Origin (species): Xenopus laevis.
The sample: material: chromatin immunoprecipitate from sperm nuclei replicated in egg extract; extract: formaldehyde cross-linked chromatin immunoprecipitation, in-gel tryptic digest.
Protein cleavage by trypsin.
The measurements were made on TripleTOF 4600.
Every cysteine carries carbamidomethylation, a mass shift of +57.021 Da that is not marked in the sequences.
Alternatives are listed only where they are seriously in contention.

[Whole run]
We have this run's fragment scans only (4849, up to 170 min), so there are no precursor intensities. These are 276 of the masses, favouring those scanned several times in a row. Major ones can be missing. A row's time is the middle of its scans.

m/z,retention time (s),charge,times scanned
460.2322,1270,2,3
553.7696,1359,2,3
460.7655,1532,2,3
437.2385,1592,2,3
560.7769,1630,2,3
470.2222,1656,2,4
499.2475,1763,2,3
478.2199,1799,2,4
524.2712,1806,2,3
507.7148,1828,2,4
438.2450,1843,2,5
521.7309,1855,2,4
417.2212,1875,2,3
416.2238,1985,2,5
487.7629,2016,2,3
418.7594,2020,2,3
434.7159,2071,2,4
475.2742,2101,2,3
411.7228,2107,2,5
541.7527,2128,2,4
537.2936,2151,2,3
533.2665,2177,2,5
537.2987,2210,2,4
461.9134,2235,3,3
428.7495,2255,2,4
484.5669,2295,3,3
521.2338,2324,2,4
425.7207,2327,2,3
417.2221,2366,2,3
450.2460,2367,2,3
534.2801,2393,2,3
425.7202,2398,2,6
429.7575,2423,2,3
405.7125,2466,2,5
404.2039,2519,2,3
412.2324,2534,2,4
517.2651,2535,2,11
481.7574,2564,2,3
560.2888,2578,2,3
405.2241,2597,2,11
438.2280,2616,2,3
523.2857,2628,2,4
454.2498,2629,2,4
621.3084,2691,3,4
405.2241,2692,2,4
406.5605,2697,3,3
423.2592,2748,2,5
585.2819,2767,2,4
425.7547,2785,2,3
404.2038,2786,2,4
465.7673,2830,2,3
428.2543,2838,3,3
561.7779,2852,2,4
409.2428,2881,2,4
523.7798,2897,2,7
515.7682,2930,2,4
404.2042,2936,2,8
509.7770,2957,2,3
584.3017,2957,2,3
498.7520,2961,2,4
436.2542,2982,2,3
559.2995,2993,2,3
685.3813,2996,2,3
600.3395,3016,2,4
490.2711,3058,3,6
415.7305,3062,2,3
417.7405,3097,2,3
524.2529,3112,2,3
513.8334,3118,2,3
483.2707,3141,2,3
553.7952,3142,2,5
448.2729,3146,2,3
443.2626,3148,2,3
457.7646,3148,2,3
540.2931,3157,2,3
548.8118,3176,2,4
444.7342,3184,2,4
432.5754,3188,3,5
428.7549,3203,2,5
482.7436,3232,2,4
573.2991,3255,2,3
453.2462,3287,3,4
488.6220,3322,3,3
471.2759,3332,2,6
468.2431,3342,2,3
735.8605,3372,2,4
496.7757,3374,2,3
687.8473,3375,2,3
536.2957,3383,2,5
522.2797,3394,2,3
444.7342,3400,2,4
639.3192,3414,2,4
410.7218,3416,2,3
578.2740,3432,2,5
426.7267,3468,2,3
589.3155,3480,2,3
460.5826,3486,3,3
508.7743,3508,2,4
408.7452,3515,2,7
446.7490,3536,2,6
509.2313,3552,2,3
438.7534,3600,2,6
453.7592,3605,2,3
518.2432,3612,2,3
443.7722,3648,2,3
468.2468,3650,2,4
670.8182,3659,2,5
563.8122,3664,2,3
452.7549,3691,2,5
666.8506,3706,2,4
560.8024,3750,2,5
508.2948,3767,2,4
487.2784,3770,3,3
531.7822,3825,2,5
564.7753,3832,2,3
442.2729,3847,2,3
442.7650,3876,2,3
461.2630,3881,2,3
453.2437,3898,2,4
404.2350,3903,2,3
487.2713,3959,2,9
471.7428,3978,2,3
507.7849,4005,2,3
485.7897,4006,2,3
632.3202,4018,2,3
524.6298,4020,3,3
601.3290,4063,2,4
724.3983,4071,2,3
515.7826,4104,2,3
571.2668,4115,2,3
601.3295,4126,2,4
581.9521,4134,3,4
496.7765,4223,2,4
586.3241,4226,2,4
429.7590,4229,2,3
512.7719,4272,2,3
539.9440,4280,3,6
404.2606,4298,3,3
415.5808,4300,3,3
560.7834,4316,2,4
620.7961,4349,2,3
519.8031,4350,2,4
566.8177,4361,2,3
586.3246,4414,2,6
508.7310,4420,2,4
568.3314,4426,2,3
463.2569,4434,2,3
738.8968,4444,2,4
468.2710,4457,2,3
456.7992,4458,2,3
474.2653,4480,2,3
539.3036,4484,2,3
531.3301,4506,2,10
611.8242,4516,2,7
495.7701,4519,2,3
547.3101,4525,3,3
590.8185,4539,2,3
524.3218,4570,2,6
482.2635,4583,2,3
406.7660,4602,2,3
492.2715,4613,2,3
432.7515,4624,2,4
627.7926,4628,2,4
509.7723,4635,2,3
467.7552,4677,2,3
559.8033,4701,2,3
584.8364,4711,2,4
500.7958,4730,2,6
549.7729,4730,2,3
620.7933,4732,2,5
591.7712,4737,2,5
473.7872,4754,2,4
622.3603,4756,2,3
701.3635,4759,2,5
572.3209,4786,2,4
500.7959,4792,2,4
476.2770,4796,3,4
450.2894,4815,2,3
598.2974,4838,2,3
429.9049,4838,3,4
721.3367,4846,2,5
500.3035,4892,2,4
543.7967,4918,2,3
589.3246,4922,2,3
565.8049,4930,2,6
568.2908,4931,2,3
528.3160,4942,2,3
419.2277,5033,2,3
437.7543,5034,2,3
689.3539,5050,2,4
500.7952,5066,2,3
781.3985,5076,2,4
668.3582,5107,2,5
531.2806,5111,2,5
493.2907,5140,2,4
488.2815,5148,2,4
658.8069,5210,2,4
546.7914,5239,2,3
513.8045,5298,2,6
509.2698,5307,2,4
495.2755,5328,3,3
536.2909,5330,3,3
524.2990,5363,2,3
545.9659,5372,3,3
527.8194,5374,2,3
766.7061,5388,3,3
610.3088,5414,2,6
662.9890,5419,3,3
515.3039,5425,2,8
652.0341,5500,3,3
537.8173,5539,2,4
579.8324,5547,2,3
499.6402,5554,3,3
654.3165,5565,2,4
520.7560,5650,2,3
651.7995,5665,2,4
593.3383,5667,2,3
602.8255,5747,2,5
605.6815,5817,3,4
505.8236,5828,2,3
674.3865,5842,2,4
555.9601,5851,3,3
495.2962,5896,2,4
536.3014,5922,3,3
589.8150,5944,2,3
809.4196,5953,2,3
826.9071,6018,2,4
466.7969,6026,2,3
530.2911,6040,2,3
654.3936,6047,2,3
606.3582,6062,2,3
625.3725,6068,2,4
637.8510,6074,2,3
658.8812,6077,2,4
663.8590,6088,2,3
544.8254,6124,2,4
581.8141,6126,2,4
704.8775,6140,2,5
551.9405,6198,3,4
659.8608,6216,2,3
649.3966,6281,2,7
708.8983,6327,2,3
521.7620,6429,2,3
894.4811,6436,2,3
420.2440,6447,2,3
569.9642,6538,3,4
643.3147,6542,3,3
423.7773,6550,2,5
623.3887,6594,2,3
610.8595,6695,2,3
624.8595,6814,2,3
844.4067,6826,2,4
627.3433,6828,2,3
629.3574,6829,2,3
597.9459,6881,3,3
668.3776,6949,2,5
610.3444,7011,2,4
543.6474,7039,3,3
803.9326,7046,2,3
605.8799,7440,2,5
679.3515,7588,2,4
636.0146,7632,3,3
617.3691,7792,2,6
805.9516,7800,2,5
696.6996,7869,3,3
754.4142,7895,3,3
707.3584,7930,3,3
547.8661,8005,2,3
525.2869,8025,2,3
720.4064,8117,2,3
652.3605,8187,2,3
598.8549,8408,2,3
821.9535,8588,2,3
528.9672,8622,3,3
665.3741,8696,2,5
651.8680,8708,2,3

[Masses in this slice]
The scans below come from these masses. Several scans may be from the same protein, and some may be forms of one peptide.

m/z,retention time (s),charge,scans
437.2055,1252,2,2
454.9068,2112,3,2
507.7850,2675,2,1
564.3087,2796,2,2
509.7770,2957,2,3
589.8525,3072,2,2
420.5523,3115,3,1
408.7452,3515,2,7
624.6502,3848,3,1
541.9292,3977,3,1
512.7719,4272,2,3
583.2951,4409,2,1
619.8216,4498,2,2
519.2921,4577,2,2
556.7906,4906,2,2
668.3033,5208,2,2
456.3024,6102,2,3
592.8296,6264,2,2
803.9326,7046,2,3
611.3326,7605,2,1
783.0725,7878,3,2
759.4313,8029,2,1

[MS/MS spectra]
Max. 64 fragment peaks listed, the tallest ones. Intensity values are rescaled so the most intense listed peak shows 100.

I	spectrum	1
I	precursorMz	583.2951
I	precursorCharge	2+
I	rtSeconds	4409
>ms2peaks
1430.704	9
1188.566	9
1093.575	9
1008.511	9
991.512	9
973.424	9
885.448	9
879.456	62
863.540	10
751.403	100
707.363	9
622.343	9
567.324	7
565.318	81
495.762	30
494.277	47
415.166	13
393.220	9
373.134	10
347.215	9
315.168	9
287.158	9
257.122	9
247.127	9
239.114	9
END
Fragment matches: y3 (393.22); y4 (494.28); y5 (565.32); y6 (751.40); y7 (879.46)
Match: SAQQWATFAR
Probability: 0.99
Alternatives: none

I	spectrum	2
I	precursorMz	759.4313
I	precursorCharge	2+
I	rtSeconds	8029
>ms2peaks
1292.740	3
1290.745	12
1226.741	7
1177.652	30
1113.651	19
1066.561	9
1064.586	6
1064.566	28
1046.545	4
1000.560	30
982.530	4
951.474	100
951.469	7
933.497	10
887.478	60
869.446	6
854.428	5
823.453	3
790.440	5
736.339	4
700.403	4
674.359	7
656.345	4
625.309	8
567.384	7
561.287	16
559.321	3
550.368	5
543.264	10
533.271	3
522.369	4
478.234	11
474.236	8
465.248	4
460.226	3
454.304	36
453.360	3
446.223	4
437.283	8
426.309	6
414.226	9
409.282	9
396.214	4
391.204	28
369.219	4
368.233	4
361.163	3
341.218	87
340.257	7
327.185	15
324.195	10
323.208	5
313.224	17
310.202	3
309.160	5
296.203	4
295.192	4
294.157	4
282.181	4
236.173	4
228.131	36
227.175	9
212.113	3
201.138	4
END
Fragment matches: y3 (391.20); y4 (478.23); y5 (625.31); y8 (951.47); y9 (1064.57); b2 (228.13); b3 (341.22); b4 (454.30); b5 (567.38); y4-H2O (460.23); y6-NH3 (736.34); y9-H2O (1046.55); b3-H2O (323.21); b3-NH3 (324.20); b4-NH3 (437.28); b5-NH3 (550.37); a3 (313.22); a4 (426.31); PTQF internal (474.24)
Match: NLLLLPTQFSPM[+15.9949]K
Probability: 0.99
Alternatives: none

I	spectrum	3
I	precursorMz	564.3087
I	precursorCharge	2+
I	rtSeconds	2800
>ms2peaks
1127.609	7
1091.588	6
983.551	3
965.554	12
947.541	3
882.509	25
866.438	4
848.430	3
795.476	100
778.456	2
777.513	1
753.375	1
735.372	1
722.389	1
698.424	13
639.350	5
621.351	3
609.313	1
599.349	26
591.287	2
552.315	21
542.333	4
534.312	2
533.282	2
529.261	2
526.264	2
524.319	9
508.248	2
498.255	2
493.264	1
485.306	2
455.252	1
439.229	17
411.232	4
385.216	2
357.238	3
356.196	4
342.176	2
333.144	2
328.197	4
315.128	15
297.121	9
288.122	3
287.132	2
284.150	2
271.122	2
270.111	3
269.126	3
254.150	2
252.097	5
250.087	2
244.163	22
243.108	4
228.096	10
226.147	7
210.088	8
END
Fragment matches: y2 (244.16); y5 (485.31); y6 (542.33); y7 (599.35); y8 (698.42); y9 (795.48); y10 (882.51); y11 (983.55); b4 (333.14); b6 (529.26); y9-NH3 (778.46); y11-H2O (965.55); b3-H2O (228.10); b4-H2O (315.13); b11-H2O (866.44); precursor (1127.61); GGGA internal (243.11); PVG internal (254.15); PVGGGA internal (439.23)
Match: GSTSPVGGGAIPK
Probability: 0.99
Alternatives: none

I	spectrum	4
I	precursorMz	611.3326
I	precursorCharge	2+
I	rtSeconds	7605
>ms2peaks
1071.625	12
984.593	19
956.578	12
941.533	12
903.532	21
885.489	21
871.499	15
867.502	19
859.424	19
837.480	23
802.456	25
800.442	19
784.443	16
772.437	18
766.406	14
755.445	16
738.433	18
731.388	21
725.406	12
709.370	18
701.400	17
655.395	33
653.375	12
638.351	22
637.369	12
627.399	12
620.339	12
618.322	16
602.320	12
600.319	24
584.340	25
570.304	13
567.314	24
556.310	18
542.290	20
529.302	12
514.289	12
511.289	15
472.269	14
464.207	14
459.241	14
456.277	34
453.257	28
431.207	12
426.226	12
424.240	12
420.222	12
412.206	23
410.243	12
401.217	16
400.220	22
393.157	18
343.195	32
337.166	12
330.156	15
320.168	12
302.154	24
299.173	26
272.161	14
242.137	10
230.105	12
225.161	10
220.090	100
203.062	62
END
Fragment matches: y2 (220.09); b4 (343.20); b5 (456.28); b6 (584.34); b8 (802.46); y2-NH3 (203.06); b6-NH3 (567.31); b7-H2O (637.37); b7-NH3 (638.35); b8-H2O (784.44); b9-H2O (885.49); precursor-H2O^2 (602.32); ITG internal (272.16)
Match: AITGLQAFTVSN
Probability: 0.90
Alternatives: none

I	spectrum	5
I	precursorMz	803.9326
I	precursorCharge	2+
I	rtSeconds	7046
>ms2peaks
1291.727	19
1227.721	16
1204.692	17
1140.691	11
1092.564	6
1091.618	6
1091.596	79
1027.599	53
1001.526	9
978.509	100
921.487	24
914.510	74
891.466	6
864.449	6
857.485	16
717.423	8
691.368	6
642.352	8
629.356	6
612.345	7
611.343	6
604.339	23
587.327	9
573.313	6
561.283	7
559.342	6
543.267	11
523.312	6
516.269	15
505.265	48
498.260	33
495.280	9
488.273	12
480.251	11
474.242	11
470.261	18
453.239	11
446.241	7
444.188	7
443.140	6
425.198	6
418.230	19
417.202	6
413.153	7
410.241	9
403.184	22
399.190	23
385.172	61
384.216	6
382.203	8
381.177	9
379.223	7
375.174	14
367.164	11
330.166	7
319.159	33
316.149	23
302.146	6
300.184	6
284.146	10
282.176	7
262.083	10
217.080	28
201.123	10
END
Fragment matches: y3 (319.16); y4 (418.23); y5 (505.27); y6 (604.34); y7 (717.42); y8 (864.45); y9 (921.49); y10 (978.51); y11 (1091.60); b2 (217.08); b3 (316.15); b4 (403.18); b5 (516.27); b6 (629.36); b4-H2O (385.17); b5-H2O (498.26); b6-H2O (611.34); a5 (488.27); SI internal (201.12); LGGM[+15.9949] internal (375.17)
Match: TDVSILGGM[+15.9949]IVSVGDK
Probability: 0.99
Alternatives: none

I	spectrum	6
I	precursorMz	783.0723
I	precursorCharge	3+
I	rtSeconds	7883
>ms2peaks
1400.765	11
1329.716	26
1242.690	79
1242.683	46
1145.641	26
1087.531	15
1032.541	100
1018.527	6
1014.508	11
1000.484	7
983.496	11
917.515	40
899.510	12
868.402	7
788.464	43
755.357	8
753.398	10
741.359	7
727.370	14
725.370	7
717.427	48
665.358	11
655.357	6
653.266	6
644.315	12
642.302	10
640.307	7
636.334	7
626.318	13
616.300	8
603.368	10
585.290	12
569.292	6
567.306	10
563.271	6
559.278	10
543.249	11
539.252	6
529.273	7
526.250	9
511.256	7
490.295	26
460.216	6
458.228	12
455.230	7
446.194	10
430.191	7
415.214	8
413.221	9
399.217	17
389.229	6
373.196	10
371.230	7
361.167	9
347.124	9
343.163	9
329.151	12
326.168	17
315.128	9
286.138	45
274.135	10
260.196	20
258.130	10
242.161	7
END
Fragment matches: y2 (260.20); y4 (490.30); y5 (603.37); y6 (717.43); y7 (788.46); y8 (917.52); y9 (1032.54); y10 (1145.64); y11 (1242.68); y12 (1329.72); y12^2 (665.36); y13 (1400.77); b3 (286.14); y3-H2O (371.23); y8-H2O (899.51); y9-H2O (1014.51); b10-H2O (1000.48); b11-H2O (1087.53); VLC internal (373.20); PLDEAN internal (640.31)
Match: GEVLCSVTTASPLDEANLTELK
Probability: 0.90
Alternatives: none

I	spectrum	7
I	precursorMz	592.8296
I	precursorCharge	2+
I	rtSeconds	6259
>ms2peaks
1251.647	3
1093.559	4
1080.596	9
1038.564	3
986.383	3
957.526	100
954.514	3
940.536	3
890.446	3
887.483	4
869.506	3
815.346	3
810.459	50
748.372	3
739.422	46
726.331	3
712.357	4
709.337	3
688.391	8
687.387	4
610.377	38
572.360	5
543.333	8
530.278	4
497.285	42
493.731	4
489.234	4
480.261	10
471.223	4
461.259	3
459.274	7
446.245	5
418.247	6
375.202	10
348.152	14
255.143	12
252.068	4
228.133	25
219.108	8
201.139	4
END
Fragment matches: y4 (497.29); y5 (610.38); y6 (739.42); y7 (810.46); y8 (957.53); b2 (228.13); b3 (375.20); b4 (446.25); y2-NH3 (255.14); y4-NH3 (480.26); a4 (418.25)
Match: NIFAEIPQPR
Probability: 0.99
Alternatives: none

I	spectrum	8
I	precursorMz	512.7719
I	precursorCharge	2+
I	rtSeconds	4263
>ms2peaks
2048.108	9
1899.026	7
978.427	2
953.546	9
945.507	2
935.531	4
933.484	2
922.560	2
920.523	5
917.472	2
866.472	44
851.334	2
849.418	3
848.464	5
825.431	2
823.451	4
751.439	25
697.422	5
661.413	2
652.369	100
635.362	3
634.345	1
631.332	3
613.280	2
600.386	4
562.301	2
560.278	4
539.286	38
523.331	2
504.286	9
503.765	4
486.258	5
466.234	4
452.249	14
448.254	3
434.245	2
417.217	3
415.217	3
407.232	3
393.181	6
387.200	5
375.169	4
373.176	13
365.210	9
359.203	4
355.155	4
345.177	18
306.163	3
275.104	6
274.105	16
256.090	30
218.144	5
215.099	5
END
Fragment matches: y4 (452.25); y5 (539.29); y6 (652.37); y7 (751.44); y8 (866.47); b3 (274.11); b4 (373.18); b5 (486.26); y4-H2O (434.25); y8-H2O (848.46); a4 (345.18); precursor-H2O^2 (503.77); SSFA internal (393.18)
Match: ASDVISSFAK
Probability: 0.99
Alternatives: none

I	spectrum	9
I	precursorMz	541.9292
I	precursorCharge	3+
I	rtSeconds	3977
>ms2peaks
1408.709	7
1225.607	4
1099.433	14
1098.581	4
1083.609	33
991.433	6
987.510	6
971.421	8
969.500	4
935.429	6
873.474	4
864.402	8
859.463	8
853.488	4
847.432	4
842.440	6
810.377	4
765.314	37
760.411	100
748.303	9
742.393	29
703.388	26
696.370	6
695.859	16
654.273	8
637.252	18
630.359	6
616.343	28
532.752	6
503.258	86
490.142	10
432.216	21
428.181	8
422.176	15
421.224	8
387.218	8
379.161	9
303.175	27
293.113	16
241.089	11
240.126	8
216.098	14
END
Fragment matches: y2 (303.18); y3 (432.22); y4 (503.26); y5 (616.34); y8 (859.46); y9 (987.51); b2 (216.10); b3 (379.16); b5 (637.25); b6 (765.31); y7-H2O (742.39); y8-NH3 (842.44); y8-H2O^2 (421.22); y9-H2O (969.50); YE internal (293.11)
Match: SQYEEQVGSLAEQR
Probability: 0.99
Alternatives: none

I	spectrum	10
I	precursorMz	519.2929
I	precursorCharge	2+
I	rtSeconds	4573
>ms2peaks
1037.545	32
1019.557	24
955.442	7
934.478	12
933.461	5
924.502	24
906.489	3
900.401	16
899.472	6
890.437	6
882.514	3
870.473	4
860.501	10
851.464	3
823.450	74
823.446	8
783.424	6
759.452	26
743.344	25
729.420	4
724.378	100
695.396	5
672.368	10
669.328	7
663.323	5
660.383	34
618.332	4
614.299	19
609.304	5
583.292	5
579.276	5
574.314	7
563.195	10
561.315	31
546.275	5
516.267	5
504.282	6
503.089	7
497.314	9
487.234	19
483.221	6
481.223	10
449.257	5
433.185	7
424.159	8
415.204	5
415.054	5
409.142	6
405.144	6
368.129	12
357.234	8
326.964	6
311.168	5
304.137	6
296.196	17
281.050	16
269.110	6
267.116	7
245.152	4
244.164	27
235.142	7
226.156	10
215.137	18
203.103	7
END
Fragment matches: y2 (244.16); y4 (504.28); y5 (561.32); y6 (724.38); y7 (823.45); y8 (924.50); b2 (215.14); y2-H2O (226.16); y5-CH4SO (497.31); y7-CH4SO (759.45); y8-CH4SO (860.50); y8-H2O (906.49); b3-H2O (296.20); b6-H2O (663.32); YGM[+15.9949] internal (368.13); GM[+15.9949]LP internal (415.20)
Match: LTVYGM[+15.9949]LPK
Probability: 0.99
Alternatives: none

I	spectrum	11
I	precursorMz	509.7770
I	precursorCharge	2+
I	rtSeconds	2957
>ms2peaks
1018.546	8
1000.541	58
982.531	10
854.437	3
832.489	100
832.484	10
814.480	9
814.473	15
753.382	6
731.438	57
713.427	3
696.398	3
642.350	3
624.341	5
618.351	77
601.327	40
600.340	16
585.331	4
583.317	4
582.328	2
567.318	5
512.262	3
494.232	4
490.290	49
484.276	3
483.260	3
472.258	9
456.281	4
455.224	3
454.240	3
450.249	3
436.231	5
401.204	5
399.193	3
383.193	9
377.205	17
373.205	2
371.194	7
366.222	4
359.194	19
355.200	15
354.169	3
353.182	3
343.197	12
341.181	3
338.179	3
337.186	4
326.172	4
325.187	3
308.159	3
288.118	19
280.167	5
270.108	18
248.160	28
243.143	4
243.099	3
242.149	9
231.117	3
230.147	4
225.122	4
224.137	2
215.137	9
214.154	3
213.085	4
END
Fragment matches: y2 (248.16); y3 (377.21); y4 (490.29); y5 (618.35); y6 (731.44); y6^2 (366.22); y7 (832.48); b3 (288.12); b4 (401.20); b6 (642.35); y2-H2O (230.15); y3-H2O (359.19); y5-H2O (600.34); y5-NH3 (601.33); y6-H2O (713.43); y7-H2O (814.47); y8-H2O^2 (472.26); b3-H2O (270.11); b4-H2O (383.19); b6-H2O (624.34); b7-H2O (753.38); b8-H2O (854.44); precursor (1018.55); TLQ-H2O internal (325.19); TLQ internal (343.20); QLE-H2O internal (353.18); QLE internal (371.19); TLQL internal (456.28)
Match: GETLQLETK
Probability: 0.99
Alternatives: none

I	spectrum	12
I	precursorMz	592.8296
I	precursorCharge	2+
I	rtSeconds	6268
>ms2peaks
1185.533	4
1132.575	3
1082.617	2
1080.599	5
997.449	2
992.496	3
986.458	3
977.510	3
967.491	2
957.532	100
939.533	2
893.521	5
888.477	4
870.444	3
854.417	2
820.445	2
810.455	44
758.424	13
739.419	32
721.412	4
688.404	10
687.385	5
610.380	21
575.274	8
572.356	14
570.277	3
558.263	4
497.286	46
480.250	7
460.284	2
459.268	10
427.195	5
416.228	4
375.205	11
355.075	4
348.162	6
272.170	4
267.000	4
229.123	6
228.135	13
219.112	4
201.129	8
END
Same precursor as scan 7 and at about the same time. Shared peaks include that scan's b2, b3, y4, y5, y6, y7 and y8.
Fragment matches: y2 (272.17); y4 (497.29); y5 (610.38); y6 (739.42); y7 (810.46); y8 (957.53); b2 (228.14); b3 (375.21); b5 (575.27); y4-NH3 (480.25); y6-H2O (721.41); b5-NH3 (558.26); FA internal (219.11)
Match: NIFAEIPQPR
Probability: 0.99
Alternatives: none

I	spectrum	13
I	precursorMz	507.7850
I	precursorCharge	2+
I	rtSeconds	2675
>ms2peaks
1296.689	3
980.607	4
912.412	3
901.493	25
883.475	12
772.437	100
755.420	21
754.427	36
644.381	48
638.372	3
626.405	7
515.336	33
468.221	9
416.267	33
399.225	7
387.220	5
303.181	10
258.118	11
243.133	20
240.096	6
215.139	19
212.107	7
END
Fragment matches: y2 (303.18); y3 (416.27); y4 (515.34); y5 (644.38); y6 (772.44); y7 (901.49); y6-H2O (754.43); y6-NH3 (755.42); y7-H2O (883.48); a2 (215.14)
Match: LEQEVLQR
Probability: 0.99
Alternatives: none

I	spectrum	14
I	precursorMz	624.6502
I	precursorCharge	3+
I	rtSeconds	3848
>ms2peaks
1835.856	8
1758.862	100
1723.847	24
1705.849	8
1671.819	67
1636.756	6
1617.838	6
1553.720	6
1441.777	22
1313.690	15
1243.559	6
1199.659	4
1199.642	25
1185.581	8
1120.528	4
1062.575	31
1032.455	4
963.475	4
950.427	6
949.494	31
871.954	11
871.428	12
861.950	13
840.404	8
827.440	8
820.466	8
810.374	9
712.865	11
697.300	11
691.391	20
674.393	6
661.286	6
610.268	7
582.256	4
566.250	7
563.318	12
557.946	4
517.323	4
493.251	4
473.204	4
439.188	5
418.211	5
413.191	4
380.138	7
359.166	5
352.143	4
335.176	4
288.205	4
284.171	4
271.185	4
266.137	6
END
Fragment matches: y2 (288.21); y5 (691.39); y7 (949.49); y8 (1062.58); y9 (1199.64); y10 (1313.69); y13 (1671.82); y13^3 (557.95); y14 (1758.86); b7 (810.37); y11-NH3^2 (712.87); y12-NH3 (1553.72); y14-NH3^2 (871.43); b14-H2O^2 (840.40); TEQN internal (473.20); QNHI internal (493.25)
Match: ISTEQNHIEEQQFIR
Probability: 0.90
Alternatives: none

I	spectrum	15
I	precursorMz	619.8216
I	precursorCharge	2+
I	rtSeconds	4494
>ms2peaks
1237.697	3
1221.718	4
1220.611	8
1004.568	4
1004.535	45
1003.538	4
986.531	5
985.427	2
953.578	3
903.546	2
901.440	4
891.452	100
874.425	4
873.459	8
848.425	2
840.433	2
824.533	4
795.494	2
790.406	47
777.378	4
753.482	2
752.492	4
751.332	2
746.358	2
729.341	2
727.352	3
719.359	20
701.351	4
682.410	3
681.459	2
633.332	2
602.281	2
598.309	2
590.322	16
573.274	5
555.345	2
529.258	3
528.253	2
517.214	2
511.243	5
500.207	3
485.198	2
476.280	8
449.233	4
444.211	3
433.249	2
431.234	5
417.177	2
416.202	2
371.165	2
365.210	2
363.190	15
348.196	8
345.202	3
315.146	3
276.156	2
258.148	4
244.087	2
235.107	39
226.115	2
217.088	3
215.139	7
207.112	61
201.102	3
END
Fragment matches: y2 (276.16); y3 (363.19); y4 (476.28); y5 (590.32); y6 (719.36); y7 (790.41); y8 (891.45); y9 (1004.54); b2 (235.11); b3 (348.20); b4 (449.23); y2-H2O (258.15); y6-H2O (701.35); y8-NH3 (874.43); y9-H2O (986.53); b4-H2O (431.23); a2 (207.11); FITA internal (433.25); ENLS internal (444.21)
Match: SFITAENLSEK
Probability: 0.99
Alternatives: none

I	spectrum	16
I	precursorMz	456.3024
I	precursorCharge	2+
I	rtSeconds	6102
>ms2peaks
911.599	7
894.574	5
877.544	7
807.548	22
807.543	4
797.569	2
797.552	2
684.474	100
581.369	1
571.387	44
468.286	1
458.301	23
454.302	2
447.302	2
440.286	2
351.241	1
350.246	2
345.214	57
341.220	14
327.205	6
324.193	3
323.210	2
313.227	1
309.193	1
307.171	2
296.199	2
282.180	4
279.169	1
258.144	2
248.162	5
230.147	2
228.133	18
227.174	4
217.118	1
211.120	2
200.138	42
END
Fragment matches: y2 (248.16); y3 (345.21); y4 (458.30); y5 (571.39); y6 (684.47); y7 (797.55); b2 (228.13); b3 (341.22); b4 (454.30); y2-H2O (230.15); y3-H2O (327.21); y4-H2O (440.29); b3-H2O (323.21); b3-NH3 (324.19); a2 (200.14); a3 (313.23); precursor-H2O^2 (447.30); precursor (911.60); LL internal (227.17)
Match: NLLLLPTK
Probability: 0.99
Alternatives: none

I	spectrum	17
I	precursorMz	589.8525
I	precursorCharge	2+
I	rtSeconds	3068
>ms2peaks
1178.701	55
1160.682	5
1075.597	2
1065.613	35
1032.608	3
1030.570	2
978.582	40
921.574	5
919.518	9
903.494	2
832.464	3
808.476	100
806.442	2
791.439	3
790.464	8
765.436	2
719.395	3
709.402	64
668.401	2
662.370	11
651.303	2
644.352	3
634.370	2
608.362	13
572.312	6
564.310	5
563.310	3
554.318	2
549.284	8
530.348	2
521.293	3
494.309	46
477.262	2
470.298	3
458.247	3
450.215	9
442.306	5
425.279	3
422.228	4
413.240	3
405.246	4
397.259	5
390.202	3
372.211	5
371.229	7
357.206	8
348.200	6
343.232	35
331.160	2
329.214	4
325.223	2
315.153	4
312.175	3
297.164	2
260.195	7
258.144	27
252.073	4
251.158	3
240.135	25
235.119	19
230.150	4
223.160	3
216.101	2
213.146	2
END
Fragment matches: y2 (260.20); y3 (397.26); y4 (494.31); y5 (608.36); y6 (709.40); y7 (808.48); y9 (978.58); y10 (1065.61); b3 (258.14); b4 (371.23); b5 (470.30); y7-H2O (790.46); y7-NH3 (791.44); b3-H2O (240.14); a3 (230.15); a4 (343.23); a5 (442.31); precursor (1178.70); TN internal (216.10); PH internal (235.12); TNPH internal (450.22)
Match: LSGIVTNPHIK
Probability: 0.99
Alternatives: none

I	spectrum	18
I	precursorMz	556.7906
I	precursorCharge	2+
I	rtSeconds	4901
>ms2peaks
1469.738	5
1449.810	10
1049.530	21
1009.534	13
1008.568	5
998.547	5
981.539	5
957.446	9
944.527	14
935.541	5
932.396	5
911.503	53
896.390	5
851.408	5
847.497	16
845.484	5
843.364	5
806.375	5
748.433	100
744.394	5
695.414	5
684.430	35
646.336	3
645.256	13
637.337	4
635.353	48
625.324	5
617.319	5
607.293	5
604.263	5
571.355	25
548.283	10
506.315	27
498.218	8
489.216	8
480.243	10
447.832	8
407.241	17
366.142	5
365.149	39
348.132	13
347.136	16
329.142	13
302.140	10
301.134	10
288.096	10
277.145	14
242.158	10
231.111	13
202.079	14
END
Fragment matches: y3 (407.24); y4 (506.32); y5 (635.35); y6 (748.43); y7 (911.50); y8 (998.55); b2 (202.08); b3 (365.15); y7-CH4SO (847.50); b3-H2O (347.14); precursor-NH3^2 (548.28)
Match: NSYLEVM[+15.9949]LK
Probability: 0.90
Alternatives: none

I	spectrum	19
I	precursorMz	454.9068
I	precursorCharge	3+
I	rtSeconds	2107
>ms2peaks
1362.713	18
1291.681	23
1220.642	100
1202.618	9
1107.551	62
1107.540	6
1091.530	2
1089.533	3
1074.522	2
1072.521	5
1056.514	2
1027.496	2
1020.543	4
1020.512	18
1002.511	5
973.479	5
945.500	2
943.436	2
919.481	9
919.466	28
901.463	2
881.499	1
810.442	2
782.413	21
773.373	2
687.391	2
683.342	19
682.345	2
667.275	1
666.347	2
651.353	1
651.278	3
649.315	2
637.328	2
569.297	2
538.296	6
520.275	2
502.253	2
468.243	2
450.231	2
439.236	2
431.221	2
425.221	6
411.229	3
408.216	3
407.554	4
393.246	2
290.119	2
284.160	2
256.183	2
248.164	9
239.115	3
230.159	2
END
Fragment matches: y2 (248.16); y3 (411.23); y4 (468.24); y5 (569.30); y6 (683.34); y7 (782.41); y8 (919.47); y9 (1020.51); y10 (1107.54); y11 (1220.64); y12 (1291.68); y4-H2O (450.23); y8-H2O (901.46); y9-H2O (1002.51); y9-NH3^2 (502.25); y10-H2O (1089.53); y11-H2O (1202.62); y12-H2O^2 (637.33); b9-H2O^2 (439.24); precursor (1362.71); TH internal (239.12); STHV internal (425.22)
Match: AAISTHVNTGYTK
Probability: 0.99
Alternatives: none

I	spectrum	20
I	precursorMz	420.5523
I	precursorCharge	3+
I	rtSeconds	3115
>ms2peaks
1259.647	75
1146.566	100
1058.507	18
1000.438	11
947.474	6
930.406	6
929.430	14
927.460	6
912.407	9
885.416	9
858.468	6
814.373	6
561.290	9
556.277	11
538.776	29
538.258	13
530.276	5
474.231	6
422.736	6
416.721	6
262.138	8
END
Fragment matches: y2 (262.14); y6^2 (416.72); y7 (947.47); y7^2 (474.23); y8^2 (538.26); y9 (1146.57); b7 (885.42); y7-H2O (929.43); y8-NH3 (1058.51)
Match: LAQDRDWLDK
Probability: 0.99
Alternatives: none

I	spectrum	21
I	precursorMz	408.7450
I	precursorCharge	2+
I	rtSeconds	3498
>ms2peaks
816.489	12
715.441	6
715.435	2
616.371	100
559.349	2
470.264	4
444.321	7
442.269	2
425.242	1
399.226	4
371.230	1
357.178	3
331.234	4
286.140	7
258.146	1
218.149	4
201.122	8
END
Fragment matches: y2 (218.15); y3 (331.23); y4 (444.32); y5 (559.35); y6 (616.37); y7 (715.44); b2 (201.12); b3 (258.15); precursor (816.49); GDI internal (286.14); GDIL internal (399.23)
Match: TVGDILAK
Probability: 0.99
Alternatives: none

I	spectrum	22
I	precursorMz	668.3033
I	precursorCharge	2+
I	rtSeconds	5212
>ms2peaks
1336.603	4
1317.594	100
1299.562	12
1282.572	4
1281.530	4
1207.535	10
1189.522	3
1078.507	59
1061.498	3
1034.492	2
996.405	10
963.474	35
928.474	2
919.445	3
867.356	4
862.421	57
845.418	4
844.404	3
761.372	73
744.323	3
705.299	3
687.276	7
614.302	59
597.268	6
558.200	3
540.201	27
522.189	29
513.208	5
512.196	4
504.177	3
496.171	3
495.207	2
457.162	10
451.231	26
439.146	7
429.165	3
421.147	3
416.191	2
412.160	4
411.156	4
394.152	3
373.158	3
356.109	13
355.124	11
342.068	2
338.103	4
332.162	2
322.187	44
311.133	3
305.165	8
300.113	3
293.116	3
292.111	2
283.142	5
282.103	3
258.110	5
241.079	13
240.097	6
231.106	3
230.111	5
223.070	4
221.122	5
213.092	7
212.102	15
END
Fragment matches: y2 (322.19); y3 (451.23); y4 (614.30); y5 (761.37); y6 (862.42); y7 (963.47); y8 (1078.51); y9 (1207.54); b2 (258.11); y2-NH3 (305.17); y4-NH3 (597.27); y5-NH3 (744.32); y6-H2O (844.40); y9-H2O (1189.52); b2-H2O (240.10); b2-NH3 (241.08); b3-H2O (355.12); b3-NH3 (356.11); b4-NH3 (457.16); b5-NH3 (558.20); b7-H2O (867.36); b8-H2O (996.41); a2 (230.11); YE internal (293.12)
Match: QEDTTFYEFR
Probability: 0.99
Alternatives: none

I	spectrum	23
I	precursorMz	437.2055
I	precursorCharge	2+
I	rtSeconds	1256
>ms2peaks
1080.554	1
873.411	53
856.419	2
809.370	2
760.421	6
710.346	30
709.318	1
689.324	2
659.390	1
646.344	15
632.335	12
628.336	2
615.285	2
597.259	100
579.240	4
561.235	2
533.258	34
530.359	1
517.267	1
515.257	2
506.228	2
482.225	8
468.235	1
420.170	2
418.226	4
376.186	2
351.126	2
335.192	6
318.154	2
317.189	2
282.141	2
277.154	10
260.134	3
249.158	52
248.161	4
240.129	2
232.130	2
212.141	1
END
Fragment matches: y2 (248.16); y3 (335.19); y4 (482.23); y5 (597.26); y6 (710.35); b2 (277.15); y5-CH4SO (533.26); y5-H2O (579.24); y6-CH4SO (646.34); a2 (249.16)
Match: YIDM[+15.9949]STK
Probability: 0.99
Alternatives: none

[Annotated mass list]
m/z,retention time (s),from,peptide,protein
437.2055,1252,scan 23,YIDM[+15.9949]STK,"ATP synthase peripheral stalk subunit OSCP, mitochondrial (Q6NTS9)"
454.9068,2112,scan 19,AAISTHVNTGYTK,NIPSNAP domain-containing protein (A0A974DZT9)
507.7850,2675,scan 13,LEQEVLQR,mrps26.L
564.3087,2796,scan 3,GSTSPVGGGAIPK,pdia6.S
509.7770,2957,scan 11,GETLQLETK,"ATP synthase peripheral stalk subunit OSCP, mitochondrial (Q6NTS9)"
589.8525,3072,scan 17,LSGIVTNPHIK,"ATP synthase peripheral stalk subunit OSCP, mitochondrial (Q6NTS9)"
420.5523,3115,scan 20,LAQDRDWLDK,a variant or close relative of NIPSNAP domain-containing protein (A0A974DZT9)
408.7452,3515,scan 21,TVGDILAK,"ATP synthase peripheral stalk subunit OSCP, mitochondrial (Q6NTS9)"
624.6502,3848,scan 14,ISTEQNHIEEQQFIR,mrps26.L
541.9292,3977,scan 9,SQYEEQVGSLAEQR,mrps26.L
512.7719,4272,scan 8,ASDVISSFAK,"ATP synthase peripheral stalk subunit OSCP, mitochondrial (Q6NTS9)"
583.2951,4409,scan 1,SAQQWATFAR,mrpl13.S
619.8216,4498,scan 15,SFITAENLSEK,mrps26.L
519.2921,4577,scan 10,LTVYGM[+15.9949]LPK,mrpl13.S
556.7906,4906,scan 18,NSYLEVM[+15.9949]LK,pdia6.S
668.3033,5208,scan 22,QEDTTFYEFR,NIPSNAP domain-containing protein (A0A974DZT9)
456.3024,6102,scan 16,NLLLLPTK,NIPSNAP domain-containing protein (A0A974DZT9)
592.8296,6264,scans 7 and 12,NIFAEIPQPR,mrpl13.S
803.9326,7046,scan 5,TDVSILGGM[+15.9949]IVSVGDK,"ATP synthase peripheral stalk subunit OSCP, mitochondrial (Q6NTS9)"
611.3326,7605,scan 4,AITGLQAFTVSN,gcdh.L
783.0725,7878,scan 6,GEVLCSVTTASPLDEANLTELK,"ATP synthase peripheral stalk subunit OSCP, mitochondrial (Q6NTS9)"
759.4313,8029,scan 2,NLLLLPTQFSPM[+15.9949]K,a variant or close relative of NIPSNAP domain-containing protein (A0A974DZT9)

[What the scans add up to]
- Scans 1, 7, 10 and 12: 3 peptides of Large ribosomal subunit protein uL13m (mrpl13.S, Q5M780). These scans cover residues 7-16, 106-114 and 140-149 of its 179 residues.
- Scans 2, 16, 19, 20 and 22: 5 peptides of NIPSNAP domain-containing protein (XELAEV_18006738mg, A0A974DZT9) or of its close relatives.
- Scans 3 and 18: 2 peptides of Protein disulfide-isomerase A6 (pdia6.S, Q7ZWN2). These scans cover residues 316-324 and 395-407 of its 442 residues.
- Scans 5, 6, 8, 11, 17, 21 and 23: 7 peptides of ATP synthase peripheral stalk subunit OSCP, mitochondrial (LOC414601, Q6NTS9). These scans cover residues 88-98, 105-112, 135-144, 151-172 and 182-213 of its 227 residues.
- Scans 9, 13, 14 and 15: 4 peptides of Small ribosomal subunit protein mS26 (mrps26.L, Q6NTU1). These scans cover residues 80-93, 125-132, 136-150 and 165-175 of its 204 residues.